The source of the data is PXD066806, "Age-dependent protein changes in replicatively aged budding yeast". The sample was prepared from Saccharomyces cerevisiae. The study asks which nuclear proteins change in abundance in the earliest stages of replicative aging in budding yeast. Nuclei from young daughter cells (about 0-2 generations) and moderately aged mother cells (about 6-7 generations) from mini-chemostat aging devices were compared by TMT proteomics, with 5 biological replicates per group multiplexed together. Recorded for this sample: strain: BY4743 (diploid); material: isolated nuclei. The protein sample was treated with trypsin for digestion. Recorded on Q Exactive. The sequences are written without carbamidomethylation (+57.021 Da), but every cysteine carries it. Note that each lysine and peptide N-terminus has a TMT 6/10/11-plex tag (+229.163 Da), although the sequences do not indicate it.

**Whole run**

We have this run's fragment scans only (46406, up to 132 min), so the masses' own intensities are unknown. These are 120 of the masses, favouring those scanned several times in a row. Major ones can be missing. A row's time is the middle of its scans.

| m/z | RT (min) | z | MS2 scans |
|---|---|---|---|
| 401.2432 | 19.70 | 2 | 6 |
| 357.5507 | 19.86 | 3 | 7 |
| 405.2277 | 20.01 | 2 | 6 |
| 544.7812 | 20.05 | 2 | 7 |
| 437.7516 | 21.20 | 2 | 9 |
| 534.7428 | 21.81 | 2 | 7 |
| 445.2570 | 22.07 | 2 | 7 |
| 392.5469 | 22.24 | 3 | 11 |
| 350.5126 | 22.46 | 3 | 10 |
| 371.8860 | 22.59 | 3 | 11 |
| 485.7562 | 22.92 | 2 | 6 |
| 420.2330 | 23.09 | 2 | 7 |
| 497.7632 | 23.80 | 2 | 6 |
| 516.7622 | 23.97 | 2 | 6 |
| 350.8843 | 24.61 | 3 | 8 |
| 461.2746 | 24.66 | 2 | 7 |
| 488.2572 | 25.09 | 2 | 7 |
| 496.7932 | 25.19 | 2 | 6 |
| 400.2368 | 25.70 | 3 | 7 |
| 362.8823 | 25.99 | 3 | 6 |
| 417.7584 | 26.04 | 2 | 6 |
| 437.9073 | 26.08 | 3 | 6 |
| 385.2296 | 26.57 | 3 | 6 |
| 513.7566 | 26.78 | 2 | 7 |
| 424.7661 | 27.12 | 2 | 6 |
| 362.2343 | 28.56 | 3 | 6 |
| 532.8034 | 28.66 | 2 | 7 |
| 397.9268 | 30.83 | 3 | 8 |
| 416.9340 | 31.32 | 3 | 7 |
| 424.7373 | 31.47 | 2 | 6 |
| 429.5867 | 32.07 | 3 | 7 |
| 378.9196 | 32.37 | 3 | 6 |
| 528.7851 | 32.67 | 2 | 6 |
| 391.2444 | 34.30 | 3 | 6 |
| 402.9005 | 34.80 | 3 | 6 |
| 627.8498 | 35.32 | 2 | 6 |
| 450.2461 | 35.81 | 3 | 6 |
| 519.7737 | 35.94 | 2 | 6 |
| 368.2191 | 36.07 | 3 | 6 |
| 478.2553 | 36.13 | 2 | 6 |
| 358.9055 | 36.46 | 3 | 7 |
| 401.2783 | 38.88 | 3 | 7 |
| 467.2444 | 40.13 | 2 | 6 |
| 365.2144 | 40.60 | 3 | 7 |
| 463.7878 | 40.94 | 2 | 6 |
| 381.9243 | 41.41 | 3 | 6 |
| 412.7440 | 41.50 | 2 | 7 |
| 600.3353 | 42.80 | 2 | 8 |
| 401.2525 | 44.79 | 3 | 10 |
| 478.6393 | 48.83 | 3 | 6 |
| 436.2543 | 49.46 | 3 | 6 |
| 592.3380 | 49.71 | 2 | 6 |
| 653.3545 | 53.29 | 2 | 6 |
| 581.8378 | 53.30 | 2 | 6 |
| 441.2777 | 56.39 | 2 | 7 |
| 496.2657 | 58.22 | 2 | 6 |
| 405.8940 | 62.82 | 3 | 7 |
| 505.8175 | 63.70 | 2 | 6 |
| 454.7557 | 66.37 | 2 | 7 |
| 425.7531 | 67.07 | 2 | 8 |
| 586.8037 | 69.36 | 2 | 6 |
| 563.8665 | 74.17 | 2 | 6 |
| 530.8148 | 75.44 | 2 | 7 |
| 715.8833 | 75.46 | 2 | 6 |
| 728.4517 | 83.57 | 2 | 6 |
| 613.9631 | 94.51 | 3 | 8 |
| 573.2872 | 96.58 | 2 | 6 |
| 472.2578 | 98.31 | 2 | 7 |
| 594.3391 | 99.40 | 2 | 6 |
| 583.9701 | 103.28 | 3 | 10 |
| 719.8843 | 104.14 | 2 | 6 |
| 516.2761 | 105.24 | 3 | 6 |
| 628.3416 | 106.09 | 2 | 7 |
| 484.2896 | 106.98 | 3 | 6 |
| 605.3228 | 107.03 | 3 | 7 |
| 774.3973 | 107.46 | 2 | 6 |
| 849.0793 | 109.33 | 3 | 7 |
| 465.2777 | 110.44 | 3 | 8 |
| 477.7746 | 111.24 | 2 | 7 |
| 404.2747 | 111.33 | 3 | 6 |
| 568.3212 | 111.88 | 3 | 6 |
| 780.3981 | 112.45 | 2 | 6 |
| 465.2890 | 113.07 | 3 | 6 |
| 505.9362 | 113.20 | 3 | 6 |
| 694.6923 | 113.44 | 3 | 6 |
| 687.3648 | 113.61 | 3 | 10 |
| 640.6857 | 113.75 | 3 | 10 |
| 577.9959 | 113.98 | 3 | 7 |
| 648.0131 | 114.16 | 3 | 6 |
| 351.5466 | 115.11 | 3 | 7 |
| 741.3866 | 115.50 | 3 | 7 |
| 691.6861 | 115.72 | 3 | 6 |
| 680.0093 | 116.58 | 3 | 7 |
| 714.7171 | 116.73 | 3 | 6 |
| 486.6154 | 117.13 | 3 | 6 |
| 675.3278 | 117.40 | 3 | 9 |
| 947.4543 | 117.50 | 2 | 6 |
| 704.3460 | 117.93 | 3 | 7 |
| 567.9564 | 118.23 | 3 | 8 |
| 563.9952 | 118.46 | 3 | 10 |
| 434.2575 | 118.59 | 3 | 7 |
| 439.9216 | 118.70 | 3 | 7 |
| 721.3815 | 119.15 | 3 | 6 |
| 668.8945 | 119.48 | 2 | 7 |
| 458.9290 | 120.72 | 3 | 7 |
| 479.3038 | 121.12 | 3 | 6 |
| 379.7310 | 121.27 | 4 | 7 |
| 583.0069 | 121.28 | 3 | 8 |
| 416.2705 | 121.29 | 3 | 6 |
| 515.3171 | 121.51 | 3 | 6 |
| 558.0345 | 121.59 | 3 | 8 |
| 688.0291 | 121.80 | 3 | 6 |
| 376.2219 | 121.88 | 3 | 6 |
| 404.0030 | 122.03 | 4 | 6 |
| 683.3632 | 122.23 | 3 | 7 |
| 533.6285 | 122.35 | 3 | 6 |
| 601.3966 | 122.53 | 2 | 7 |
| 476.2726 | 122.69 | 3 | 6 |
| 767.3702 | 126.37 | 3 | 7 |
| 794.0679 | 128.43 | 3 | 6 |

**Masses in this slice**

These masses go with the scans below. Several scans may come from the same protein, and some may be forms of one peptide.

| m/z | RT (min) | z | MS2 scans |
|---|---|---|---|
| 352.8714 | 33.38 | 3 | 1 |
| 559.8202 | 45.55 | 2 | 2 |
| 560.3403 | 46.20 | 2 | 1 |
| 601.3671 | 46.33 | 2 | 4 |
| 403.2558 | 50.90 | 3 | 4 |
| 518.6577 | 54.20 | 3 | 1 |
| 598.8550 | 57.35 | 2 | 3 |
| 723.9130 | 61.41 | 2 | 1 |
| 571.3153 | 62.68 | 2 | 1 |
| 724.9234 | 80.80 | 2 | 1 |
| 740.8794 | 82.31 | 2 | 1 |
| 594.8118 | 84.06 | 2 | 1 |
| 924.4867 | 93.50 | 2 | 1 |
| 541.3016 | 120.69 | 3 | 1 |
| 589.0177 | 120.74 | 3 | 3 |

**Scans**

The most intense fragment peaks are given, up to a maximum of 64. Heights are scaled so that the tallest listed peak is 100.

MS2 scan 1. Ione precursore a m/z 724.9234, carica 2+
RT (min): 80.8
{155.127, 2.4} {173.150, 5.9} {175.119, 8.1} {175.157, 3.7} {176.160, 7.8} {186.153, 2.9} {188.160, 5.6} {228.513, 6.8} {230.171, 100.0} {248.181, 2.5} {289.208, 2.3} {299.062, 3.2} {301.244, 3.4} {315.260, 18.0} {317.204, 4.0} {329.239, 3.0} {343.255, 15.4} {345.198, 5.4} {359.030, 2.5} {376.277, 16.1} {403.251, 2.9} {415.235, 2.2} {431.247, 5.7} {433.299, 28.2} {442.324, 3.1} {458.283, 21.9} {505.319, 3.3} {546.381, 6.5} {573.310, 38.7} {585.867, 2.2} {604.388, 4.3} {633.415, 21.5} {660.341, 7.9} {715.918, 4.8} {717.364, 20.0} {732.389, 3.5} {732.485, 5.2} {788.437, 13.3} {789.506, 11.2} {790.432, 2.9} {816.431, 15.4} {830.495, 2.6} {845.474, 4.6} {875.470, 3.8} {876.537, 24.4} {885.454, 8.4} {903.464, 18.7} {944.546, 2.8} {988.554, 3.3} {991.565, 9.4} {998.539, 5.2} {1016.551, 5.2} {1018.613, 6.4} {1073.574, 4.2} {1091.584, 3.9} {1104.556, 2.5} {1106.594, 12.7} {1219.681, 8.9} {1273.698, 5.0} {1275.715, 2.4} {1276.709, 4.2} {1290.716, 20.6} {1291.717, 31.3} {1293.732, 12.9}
Candidate: IDDSGVSIGK, probability 99%
From: Glycine--tRNA ligase 1, mitochondrial (GRS1, P38088)
Peak assignments: 376.277 y1; 433.299 y2; 546.381 y3; 633.415 y4; 732.485 y5; 789.506 y6; 876.537 y7; 991.565 y8; 1106.594 y9; 343.255 b1; 458.283 b2; 573.310 b3; 660.341 b4; 717.364 b5; 816.431 b6; 903.464 b7; 1016.551 b8; 1073.574 b9; 885.454 b7-H2O; 998.539 b8-H2O; 315.260 a1; 788.437 a6; 875.470 a7; 988.554 a8; 715.918 parent-H2O^2+; 230.171 tag ion

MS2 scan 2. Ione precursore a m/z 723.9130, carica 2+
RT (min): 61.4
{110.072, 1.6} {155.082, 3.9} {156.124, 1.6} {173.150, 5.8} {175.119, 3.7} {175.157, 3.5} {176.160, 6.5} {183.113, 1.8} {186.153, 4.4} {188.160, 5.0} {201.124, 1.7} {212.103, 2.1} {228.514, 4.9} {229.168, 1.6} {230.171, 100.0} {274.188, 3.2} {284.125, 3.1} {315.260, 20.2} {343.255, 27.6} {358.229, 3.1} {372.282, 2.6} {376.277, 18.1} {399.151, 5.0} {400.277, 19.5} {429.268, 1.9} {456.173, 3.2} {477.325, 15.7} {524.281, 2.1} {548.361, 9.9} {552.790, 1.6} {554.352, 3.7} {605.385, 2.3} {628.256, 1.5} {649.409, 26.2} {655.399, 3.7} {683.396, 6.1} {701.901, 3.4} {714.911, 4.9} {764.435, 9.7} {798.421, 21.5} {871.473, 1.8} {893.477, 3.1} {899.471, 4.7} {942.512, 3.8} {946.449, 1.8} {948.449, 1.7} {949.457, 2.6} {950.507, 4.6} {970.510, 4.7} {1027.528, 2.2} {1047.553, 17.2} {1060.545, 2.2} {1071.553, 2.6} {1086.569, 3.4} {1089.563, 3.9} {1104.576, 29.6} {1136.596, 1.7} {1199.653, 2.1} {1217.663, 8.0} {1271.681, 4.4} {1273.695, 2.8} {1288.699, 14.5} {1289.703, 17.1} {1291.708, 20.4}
Candidate: LGPGEDTATK, probability 99%
From: Sphingosine-1-phosphate lyase (DPL1, Q05567)
Peak assignments: 376.277 y1; 477.325 y2; 548.361 y3; 649.409 y4; 764.435 y5; 893.477 y6; 950.507 y7; 1047.553 y8; 524.281 y8^2+; 1104.576 y9; 552.790 y9^2+; 343.255 b1; 400.277 b2; 554.352 b4; 683.396 b5; 798.421 b6; 899.471 b7; 970.510 b8; 1071.553 b9; 1086.569 y9-H2O; 315.260 a1; 372.282 a2; 655.399 a5; 871.473 a7; 942.512 a8; 714.911 parent-H2O^2+; 155.082 internal GP; 212.103 internal GPG; 284.125 internal PGE; 399.151 internal PGED; 230.171 tag ion

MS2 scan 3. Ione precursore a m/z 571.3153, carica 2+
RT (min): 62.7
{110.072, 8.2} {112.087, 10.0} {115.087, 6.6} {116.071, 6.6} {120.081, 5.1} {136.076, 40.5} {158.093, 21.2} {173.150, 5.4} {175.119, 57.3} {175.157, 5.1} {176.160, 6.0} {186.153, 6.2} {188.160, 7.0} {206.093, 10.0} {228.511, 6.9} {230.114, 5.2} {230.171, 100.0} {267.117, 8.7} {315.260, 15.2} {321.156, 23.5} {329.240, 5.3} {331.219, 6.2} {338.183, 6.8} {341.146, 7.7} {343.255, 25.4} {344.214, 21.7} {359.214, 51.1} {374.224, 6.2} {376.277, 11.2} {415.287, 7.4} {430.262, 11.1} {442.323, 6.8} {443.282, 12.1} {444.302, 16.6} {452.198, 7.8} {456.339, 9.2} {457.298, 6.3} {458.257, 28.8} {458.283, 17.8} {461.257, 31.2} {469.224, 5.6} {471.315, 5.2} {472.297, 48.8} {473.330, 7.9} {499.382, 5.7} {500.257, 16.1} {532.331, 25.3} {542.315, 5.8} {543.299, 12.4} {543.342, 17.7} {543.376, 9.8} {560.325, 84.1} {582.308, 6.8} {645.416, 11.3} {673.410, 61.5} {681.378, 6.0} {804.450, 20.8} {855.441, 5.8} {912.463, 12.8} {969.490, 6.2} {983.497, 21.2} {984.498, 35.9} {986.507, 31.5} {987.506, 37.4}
Candidate: GSSVIMYR, probability 99%
From: Sphingosine-1-phosphate lyase (DPL1, Q05567)
Peak assignments: 175.119 y1; 338.183 y2; 469.224 y3; 582.308 y4; 681.378 y5; 855.441 y7; 374.224 b2; 461.257 b3; 560.325 b4; 673.410 b5; 804.450 b6; 158.093 y1-NH3; 321.156 y2-NH3; 452.198 y3-NH3; 542.315 b4-H2O; 532.331 a4; 645.416 a5; 112.087 R-NH3 immonium; 136.076 Y immonium; 230.171 tag ion

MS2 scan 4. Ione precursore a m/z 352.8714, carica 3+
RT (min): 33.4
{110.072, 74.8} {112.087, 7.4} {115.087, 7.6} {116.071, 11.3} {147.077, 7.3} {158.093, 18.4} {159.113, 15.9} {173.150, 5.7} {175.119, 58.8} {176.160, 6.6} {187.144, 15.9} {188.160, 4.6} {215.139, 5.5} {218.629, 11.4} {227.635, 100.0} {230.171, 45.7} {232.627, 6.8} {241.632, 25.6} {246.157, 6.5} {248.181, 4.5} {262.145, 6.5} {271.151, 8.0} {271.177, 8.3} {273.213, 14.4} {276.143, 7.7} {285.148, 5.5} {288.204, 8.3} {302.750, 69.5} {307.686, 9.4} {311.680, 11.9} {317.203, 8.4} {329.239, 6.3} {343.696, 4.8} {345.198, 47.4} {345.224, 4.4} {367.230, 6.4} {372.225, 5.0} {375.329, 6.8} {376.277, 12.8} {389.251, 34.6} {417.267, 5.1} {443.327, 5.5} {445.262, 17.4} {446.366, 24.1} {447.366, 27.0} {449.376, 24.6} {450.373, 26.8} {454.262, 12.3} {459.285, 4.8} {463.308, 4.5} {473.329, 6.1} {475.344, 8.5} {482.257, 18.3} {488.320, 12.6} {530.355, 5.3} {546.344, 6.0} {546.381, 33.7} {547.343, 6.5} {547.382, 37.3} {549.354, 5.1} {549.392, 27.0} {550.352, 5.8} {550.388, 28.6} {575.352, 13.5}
Candidate: DHSVTLR, probability 99%
From: Glycine--tRNA ligase 1, mitochondrial (GRS1, P38088)
Peak assignments: 175.119 y1; 288.204 y2; 389.251 y3; 488.320 y4; 575.352 y5; 345.198 b1; 482.257 b2; 241.632 b2^2+; 285.148 b3^2+; 158.093 y1-NH3; 271.177 y2-NH3; 372.225 y3-NH3; 232.627 b2-H2O^2+; 276.143 b3-H2O^2+; 317.203 a1; 454.262 a2; 110.072 H immonium; 112.087 R-NH3 immonium; 230.171 tag ion

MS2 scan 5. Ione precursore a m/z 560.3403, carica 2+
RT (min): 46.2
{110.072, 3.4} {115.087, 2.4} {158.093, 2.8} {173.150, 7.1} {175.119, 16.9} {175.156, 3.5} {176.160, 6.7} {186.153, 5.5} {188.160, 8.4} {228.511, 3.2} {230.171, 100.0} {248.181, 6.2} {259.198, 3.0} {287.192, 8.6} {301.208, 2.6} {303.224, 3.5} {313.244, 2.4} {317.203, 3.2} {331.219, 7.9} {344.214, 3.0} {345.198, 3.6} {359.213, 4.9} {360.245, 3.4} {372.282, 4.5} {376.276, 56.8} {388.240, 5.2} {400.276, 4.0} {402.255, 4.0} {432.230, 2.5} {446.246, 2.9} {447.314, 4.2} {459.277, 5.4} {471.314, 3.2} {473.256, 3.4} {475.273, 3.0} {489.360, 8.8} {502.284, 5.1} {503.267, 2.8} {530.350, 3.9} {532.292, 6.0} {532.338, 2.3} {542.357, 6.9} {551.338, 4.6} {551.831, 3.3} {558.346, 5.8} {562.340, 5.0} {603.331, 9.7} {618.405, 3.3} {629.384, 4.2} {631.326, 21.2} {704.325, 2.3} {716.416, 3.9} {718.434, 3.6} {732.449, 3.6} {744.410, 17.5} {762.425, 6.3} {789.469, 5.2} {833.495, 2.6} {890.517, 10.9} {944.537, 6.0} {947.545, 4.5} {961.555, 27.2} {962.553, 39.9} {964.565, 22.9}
Candidate: TAGVADK, probability 75%
From: Sphingosine-1-phosphate lyase (DPL1, Q05567), if the peptide is right
Peak assignments: 376.276 y1; 562.340 y3; 718.434 y5; 789.469 y6; 331.219 b1; 402.255 b2; 459.277 b3; 558.346 b4; 629.384 b5; 744.410 b6; 303.224 a1; 530.350 a4; 716.416 a6; 551.338 parent-H2O^2+; 551.831 parent-NH3^2+; 230.171 tag ion

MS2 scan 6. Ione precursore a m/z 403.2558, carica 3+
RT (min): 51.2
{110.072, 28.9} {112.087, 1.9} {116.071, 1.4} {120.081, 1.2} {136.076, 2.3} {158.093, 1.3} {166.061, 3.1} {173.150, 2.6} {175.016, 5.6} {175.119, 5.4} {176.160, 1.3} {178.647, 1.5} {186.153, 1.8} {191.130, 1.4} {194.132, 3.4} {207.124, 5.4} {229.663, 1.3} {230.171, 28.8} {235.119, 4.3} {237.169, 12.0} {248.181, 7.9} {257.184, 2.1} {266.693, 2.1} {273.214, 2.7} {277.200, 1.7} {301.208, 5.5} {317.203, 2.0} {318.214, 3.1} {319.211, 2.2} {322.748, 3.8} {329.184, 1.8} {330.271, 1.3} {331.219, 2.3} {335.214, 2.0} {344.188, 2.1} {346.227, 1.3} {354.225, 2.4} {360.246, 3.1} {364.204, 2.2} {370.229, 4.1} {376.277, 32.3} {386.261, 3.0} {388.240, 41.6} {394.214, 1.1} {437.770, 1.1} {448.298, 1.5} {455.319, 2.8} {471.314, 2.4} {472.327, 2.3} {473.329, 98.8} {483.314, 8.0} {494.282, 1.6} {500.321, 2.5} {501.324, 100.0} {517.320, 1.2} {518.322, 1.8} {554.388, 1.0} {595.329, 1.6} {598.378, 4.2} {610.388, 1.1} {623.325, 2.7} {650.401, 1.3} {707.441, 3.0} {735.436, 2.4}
Candidate: ASLPHPK, probability 99%
From: Large ribosomal subunit protein eL32 (RPL32, P38061)
Peak assignments: 376.277 y1; 473.329 y2; 237.169 y2^2+; 610.388 y3; 707.441 y4; 354.225 y4^2+; 301.208 b1; 388.240 b2; 501.324 b3; 598.378 b4; 735.436 b5; 455.319 y2-H2O; 370.229 b2-H2O; 483.314 b3-H2O; 273.214 a1; 360.246 a2; 207.124 internal PH-CO; 235.119 internal PH; 110.072 H immonium; 230.171 tag ion

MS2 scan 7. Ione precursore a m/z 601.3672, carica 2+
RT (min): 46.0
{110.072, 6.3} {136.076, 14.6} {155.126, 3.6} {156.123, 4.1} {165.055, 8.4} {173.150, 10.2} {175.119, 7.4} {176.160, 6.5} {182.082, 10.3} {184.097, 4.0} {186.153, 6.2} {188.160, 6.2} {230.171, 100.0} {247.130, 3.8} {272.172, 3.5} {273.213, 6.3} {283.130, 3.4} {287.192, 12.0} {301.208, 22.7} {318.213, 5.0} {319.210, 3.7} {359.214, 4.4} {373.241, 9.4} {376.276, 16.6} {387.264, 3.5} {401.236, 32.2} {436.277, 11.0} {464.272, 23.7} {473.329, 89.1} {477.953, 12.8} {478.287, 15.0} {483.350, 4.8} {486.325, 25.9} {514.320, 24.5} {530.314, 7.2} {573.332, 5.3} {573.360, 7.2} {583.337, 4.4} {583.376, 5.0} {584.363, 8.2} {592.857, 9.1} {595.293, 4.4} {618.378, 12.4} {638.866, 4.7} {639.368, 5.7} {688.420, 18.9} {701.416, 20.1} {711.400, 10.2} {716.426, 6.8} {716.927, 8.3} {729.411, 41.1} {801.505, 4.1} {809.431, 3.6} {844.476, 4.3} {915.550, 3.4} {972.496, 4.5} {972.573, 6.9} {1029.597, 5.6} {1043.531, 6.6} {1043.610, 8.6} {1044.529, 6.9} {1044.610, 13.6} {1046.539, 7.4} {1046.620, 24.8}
Candidate: GNISQPK, probability 95%
From: Large ribosomal subunit protein eL32 (RPL32, P38061)
Peak assignments: 376.276 y1; 473.329 y2; 688.420 y4; 801.505 y5; 915.550 y6; 287.192 b1; 401.236 b2; 514.320 b3; 729.411 b5; 583.376 y3-H2O; 584.363 y3-NH3; 583.337 b4-H2O; 711.400 b5-H2O; 809.431 b6-NH3; 373.241 a2; 486.325 a3; 701.416 a5; 592.857 parent-NH3^2+; 230.171 tag ion

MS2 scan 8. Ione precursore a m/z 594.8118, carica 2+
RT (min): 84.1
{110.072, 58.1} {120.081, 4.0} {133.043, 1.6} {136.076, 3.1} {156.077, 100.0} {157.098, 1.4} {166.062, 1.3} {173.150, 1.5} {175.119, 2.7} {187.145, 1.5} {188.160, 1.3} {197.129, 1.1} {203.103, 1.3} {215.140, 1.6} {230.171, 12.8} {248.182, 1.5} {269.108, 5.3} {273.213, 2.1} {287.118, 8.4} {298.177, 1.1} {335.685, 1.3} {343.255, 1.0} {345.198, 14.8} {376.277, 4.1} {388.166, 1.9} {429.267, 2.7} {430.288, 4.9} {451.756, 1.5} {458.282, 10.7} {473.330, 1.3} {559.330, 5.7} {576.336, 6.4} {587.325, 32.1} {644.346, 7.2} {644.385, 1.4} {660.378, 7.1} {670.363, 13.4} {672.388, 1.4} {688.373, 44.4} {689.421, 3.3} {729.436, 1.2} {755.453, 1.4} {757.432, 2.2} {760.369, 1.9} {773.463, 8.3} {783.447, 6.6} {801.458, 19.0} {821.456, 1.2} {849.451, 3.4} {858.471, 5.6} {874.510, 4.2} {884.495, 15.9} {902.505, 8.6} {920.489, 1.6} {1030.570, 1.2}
Candidate: DLETLTMH, probability 99%
From: Large ribosomal subunit protein eL32 (RPL32, P38061)
Peak assignments: 156.077 y1; 287.118 y2; 388.166 y3; 345.198 b1; 458.282 b2; 587.325 b3; 688.373 b4; 801.458 b5; 902.505 b6; 269.108 y2-H2O; 670.363 b4-H2O; 783.447 b5-H2O; 884.495 b6-H2O; 430.288 a2; 559.330 a3; 660.378 a4; 773.463 a5; 874.510 a6; 187.145 internal TL-CO; 197.129 internal TL-H2O; 215.140 internal TL; 110.072 H immonium; 230.171 tag ion

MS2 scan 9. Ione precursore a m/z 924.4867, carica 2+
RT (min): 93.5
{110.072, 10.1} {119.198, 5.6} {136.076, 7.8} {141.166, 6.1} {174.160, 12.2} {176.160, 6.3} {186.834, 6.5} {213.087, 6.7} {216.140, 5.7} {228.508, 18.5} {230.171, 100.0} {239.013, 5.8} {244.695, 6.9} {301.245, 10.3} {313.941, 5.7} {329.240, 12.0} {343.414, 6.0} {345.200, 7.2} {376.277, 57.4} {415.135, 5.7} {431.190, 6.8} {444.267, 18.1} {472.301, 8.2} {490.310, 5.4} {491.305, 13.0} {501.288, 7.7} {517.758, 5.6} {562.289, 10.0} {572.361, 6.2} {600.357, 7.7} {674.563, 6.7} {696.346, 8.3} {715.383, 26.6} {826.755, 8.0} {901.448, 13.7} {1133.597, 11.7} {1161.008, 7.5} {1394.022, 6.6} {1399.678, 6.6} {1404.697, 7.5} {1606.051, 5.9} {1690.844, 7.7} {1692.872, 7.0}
Candidate: VDGVDGEVELDDK, probability 99%
From: Glycine--tRNA ligase 1, mitochondrial (GRS1, P38088)
Peak assignments: 376.277 y1; 491.305 y2; 1133.597 y8; 329.240 b1; 444.267 b2; 501.288 b3; 600.357 b4; 715.383 b5; 901.448 b7; 301.245 a1; 572.361 a4; 230.171 tag ion

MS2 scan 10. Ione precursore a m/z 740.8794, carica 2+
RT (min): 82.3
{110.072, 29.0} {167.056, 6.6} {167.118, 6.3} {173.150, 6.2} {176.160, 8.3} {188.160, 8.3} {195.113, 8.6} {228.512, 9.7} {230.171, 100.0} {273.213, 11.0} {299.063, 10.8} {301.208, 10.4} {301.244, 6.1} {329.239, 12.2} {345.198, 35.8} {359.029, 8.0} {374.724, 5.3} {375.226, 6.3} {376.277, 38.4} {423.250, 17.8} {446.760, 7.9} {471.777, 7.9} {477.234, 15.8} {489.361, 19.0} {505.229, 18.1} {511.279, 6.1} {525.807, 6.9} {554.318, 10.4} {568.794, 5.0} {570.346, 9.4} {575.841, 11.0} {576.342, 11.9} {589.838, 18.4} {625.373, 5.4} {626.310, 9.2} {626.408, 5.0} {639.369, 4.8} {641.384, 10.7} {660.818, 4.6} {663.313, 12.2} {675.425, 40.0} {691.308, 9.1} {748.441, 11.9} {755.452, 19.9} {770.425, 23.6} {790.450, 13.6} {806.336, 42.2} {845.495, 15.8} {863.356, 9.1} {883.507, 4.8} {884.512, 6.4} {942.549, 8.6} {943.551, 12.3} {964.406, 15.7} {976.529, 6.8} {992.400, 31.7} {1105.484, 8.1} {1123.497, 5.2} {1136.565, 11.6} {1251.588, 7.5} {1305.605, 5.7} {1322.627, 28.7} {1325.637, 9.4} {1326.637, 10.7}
Candidate: DCWDGELK, probability 99%
From: Glycine--tRNA ligase 1, mitochondrial (GRS1, P38088)
Peak assignments: 376.277 y1; 489.361 y2; 675.425 y4; 790.450 y5; 976.529 y6; 1136.565 y7; 345.198 b1; 505.229 b2; 691.308 b3; 806.336 b4; 863.356 b5; 992.400 b6; 1105.484 b7; 477.234 a2; 663.313 a3; 964.406 a6; 230.171 tag ion

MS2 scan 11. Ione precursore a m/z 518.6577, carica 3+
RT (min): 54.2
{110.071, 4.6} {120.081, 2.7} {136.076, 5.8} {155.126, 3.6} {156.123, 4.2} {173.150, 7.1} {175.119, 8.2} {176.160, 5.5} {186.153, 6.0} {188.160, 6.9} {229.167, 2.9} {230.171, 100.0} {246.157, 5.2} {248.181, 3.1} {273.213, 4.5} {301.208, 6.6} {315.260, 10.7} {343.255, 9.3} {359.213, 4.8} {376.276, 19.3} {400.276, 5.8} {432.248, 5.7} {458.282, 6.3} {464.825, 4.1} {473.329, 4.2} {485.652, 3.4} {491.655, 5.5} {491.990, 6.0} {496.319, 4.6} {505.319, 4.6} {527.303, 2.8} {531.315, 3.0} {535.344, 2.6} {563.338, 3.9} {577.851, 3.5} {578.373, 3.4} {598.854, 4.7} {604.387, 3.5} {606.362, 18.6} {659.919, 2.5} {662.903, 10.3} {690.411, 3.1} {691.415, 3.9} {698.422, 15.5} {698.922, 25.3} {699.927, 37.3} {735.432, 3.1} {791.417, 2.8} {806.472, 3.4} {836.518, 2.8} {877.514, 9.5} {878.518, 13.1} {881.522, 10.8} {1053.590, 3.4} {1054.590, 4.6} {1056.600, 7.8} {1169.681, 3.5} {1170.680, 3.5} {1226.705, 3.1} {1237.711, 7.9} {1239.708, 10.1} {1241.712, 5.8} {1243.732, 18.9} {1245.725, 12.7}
Candidate: IGYGSNKK, probability 98%
From: Large ribosomal subunit protein eL32 (RPL32, P38061)
Peak assignments: 376.276 y1; 496.319 y5^2+; 577.851 y6^2+; 606.362 y7^2+; 343.255 b1; 400.276 b2; 563.338 b3; 315.260 a1; 535.344 a3; 136.076 Y immonium; 230.171 tag ion

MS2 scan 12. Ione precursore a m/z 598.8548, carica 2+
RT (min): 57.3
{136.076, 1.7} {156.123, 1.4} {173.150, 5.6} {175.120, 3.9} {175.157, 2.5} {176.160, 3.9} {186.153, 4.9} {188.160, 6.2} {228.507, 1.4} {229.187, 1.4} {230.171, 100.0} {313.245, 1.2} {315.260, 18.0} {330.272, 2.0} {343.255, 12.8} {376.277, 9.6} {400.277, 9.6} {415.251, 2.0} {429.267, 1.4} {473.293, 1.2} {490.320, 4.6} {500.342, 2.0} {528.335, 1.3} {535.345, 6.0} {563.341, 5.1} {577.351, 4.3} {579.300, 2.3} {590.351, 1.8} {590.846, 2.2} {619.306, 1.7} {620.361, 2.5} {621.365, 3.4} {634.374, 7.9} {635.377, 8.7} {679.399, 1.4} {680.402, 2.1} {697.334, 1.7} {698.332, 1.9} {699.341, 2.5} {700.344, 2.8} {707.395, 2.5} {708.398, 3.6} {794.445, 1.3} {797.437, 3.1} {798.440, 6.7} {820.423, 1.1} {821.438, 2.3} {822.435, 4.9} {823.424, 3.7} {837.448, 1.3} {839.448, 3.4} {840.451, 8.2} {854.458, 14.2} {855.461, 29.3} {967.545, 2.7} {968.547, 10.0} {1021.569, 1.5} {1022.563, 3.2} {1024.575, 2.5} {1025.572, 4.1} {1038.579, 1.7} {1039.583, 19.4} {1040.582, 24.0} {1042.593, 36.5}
Relative to scan 11, the neutral mass is about 357.26 Da lighter. Shared peaks include scan 11's b1, b2, b3 and y1.
Candidate: IGYGSNK, probability 99%
From: Large ribosomal subunit protein eL32 (RPL32, P38061)
Peak assignments: 376.277 y1; 490.320 y2; 577.351 y3; 634.374 y4; 797.437 y5; 854.458 y6; 343.255 b1; 400.277 b2; 563.341 b3; 620.361 b4; 707.395 b5; 821.438 b6; 473.293 y2-NH3; 315.260 a1; 535.345 a3; 679.399 a5; 136.076 Y immonium; 230.171 tag ion

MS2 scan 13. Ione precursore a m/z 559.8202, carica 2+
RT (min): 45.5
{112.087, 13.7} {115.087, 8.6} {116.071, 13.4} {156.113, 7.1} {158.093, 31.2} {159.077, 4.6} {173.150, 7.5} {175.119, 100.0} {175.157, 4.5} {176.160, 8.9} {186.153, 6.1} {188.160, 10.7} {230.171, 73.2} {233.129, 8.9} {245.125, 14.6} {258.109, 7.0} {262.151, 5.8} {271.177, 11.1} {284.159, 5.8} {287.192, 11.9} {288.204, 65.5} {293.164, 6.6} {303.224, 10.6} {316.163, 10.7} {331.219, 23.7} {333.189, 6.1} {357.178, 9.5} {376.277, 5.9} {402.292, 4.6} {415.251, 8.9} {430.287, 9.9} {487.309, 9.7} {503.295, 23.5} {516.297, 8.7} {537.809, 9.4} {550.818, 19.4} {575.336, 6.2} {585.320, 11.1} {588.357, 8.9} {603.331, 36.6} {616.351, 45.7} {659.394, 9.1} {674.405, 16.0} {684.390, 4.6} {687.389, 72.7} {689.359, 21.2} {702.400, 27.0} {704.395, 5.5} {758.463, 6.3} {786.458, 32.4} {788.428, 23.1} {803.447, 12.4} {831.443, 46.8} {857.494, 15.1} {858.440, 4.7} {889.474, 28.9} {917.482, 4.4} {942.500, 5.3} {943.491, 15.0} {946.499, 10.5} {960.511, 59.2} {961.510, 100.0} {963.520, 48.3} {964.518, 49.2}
Candidate: TVGEAVASR, probability 99%
From: Glycine--tRNA ligase 1, mitochondrial (GRS1, P38088)
Peak assignments: 175.119 y1; 262.151 y2; 333.189 y3; 503.295 y5; 689.359 y7; 788.428 y8; 331.219 b1; 430.287 b2; 487.309 b3; 616.351 b4; 687.389 b5; 786.458 b6; 857.494 b7; 158.093 y1-NH3; 245.125 y2-NH3; 316.163 y3-NH3; 303.224 a1; 402.292 a2; 588.357 a4; 659.394 a5; 758.463 a6; 550.818 parent-H2O^2+; 258.109 internal GEA; 357.178 internal VGEA; 112.087 R-NH3 immonium; 230.171 tag ion

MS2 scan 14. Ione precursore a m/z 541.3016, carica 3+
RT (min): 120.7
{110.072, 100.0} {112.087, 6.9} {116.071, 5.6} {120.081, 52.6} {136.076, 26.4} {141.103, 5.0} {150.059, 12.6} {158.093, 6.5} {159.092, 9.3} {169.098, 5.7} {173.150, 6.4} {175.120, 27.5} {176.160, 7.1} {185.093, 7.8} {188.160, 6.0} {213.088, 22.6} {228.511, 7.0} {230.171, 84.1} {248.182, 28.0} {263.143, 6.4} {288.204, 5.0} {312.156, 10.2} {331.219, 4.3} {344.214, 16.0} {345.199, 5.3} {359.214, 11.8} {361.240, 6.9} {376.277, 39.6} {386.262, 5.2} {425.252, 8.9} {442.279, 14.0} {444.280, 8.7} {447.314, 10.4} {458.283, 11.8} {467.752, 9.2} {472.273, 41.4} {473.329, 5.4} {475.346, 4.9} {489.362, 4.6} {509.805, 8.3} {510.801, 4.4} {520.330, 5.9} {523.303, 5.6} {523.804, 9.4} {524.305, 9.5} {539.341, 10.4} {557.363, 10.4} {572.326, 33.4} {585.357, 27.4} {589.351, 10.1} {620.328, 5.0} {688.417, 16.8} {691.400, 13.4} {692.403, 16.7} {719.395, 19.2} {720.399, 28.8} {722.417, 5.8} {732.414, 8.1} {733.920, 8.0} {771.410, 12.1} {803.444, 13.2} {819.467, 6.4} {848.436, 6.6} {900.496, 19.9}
Candidate: NQLHPDVFPAVR, probability 99%
From: Sphingosine-1-phosphate lyase (DPL1, Q05567)
Peak assignments: 175.120 y1; 442.279 y4; 589.351 y5; 688.417 y6; 803.444 y7; 900.496 y8; 344.214 b1; 472.273 b2; 585.357 b3; 722.417 b4; 819.467 b5; 467.752 b6^2+; 158.093 y1-NH3; 425.252 y4-NH3; 572.326 y5-NH3; 444.280 a2; 557.363 a3; 141.103 internal PA-CO; 169.098 internal PA; 185.093 internal PD-CO; 213.088 internal PD; 312.156 internal PDV; 110.072 H immonium; 112.087 R-NH3 immonium; 120.081 F immonium; 230.171 tag ion

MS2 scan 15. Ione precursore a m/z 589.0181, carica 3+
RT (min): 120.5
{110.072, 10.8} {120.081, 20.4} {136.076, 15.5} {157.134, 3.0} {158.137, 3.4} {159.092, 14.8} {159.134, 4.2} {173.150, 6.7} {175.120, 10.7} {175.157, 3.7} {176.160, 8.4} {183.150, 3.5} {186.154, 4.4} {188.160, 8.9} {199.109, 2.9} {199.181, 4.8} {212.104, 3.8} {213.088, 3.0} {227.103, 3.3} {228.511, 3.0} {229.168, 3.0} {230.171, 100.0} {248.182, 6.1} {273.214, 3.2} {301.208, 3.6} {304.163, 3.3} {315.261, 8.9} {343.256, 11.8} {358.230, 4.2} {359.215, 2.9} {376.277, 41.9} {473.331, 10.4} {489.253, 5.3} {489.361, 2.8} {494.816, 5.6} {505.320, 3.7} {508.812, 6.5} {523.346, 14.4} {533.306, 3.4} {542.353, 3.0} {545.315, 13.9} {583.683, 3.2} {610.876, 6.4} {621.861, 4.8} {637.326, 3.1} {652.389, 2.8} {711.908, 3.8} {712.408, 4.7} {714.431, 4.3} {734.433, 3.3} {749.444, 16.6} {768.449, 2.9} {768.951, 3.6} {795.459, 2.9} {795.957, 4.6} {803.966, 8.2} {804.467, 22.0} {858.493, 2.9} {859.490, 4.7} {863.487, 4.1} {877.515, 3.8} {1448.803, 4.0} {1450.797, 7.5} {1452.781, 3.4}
Candidate: LSDKNPEFK, probability 99%
From: High-affinity nicotinic acid transporter (TNA1, P53322)
Peak assignments: 376.277 y1; 523.346 y2; 652.389 y3; 749.444 y4; 863.487 y5; 610.876 y6^2+; 711.908 y8^2+; 343.256 b1; 545.315 b3; 508.812 b5^2+; 621.861 b7^2+; 315.261 a1; 120.081 F immonium; 230.171 tag ion; 712.408 y8^2+ iso1

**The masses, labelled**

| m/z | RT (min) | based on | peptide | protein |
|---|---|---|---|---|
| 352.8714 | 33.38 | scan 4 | DHSVTLR | GRS1 |
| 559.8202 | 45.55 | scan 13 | TVGEAVASR | GRS1 |
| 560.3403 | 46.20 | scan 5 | TAGVADK (uncertain) | DPL1, if the peptide is right |
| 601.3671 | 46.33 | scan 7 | GNISQPK | RPL32 |
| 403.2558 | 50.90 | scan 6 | ASLPHPK | RPL32 |
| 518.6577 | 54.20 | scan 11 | IGYGSNKK | RPL32 |
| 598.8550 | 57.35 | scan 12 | IGYGSNK | RPL32 |
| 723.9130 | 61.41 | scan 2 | LGPGEDTATK | DPL1 |
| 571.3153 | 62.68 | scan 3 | GSSVIMYR | DPL1 |
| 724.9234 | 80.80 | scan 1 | IDDSGVSIGK | GRS1 |
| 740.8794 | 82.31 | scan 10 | DCWDGELK | GRS1 |
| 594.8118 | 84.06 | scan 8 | DLETLTMH | RPL32 |
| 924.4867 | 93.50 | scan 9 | VDGVDGEVELDDK | GRS1 |
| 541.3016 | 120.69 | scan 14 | NQLHPDVFPAVR | DPL1 |
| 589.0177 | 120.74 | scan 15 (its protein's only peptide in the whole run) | LSDKNPEFK | TNA1 (rests on one peptide) |

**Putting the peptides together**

- Scans 1, 4, 9, 10 and 13: 5 peptides of Glycine--tRNA ligase 1, mitochondrial (GRS1, P38088). These scans cover residues 344-352, 396-403, 497-509, 602-611 and 634-640 of its 690 residues.
- Scans 2, 3 and 14: 3 peptides of Sphingosine-1-phosphate lyase (DPL1, Q05567). These scans cover residues 195-206, 387-394 and 580-589 of its 589 residues. Scan 5 may belong here too.
- Scans 6, 7, 8, 11 and 12: 5 peptides of Large ribosomal subunit protein eL32 (RPL32, P38061). These scans cover residues 2-8, 48-62 and 81-88 of its 130 residues.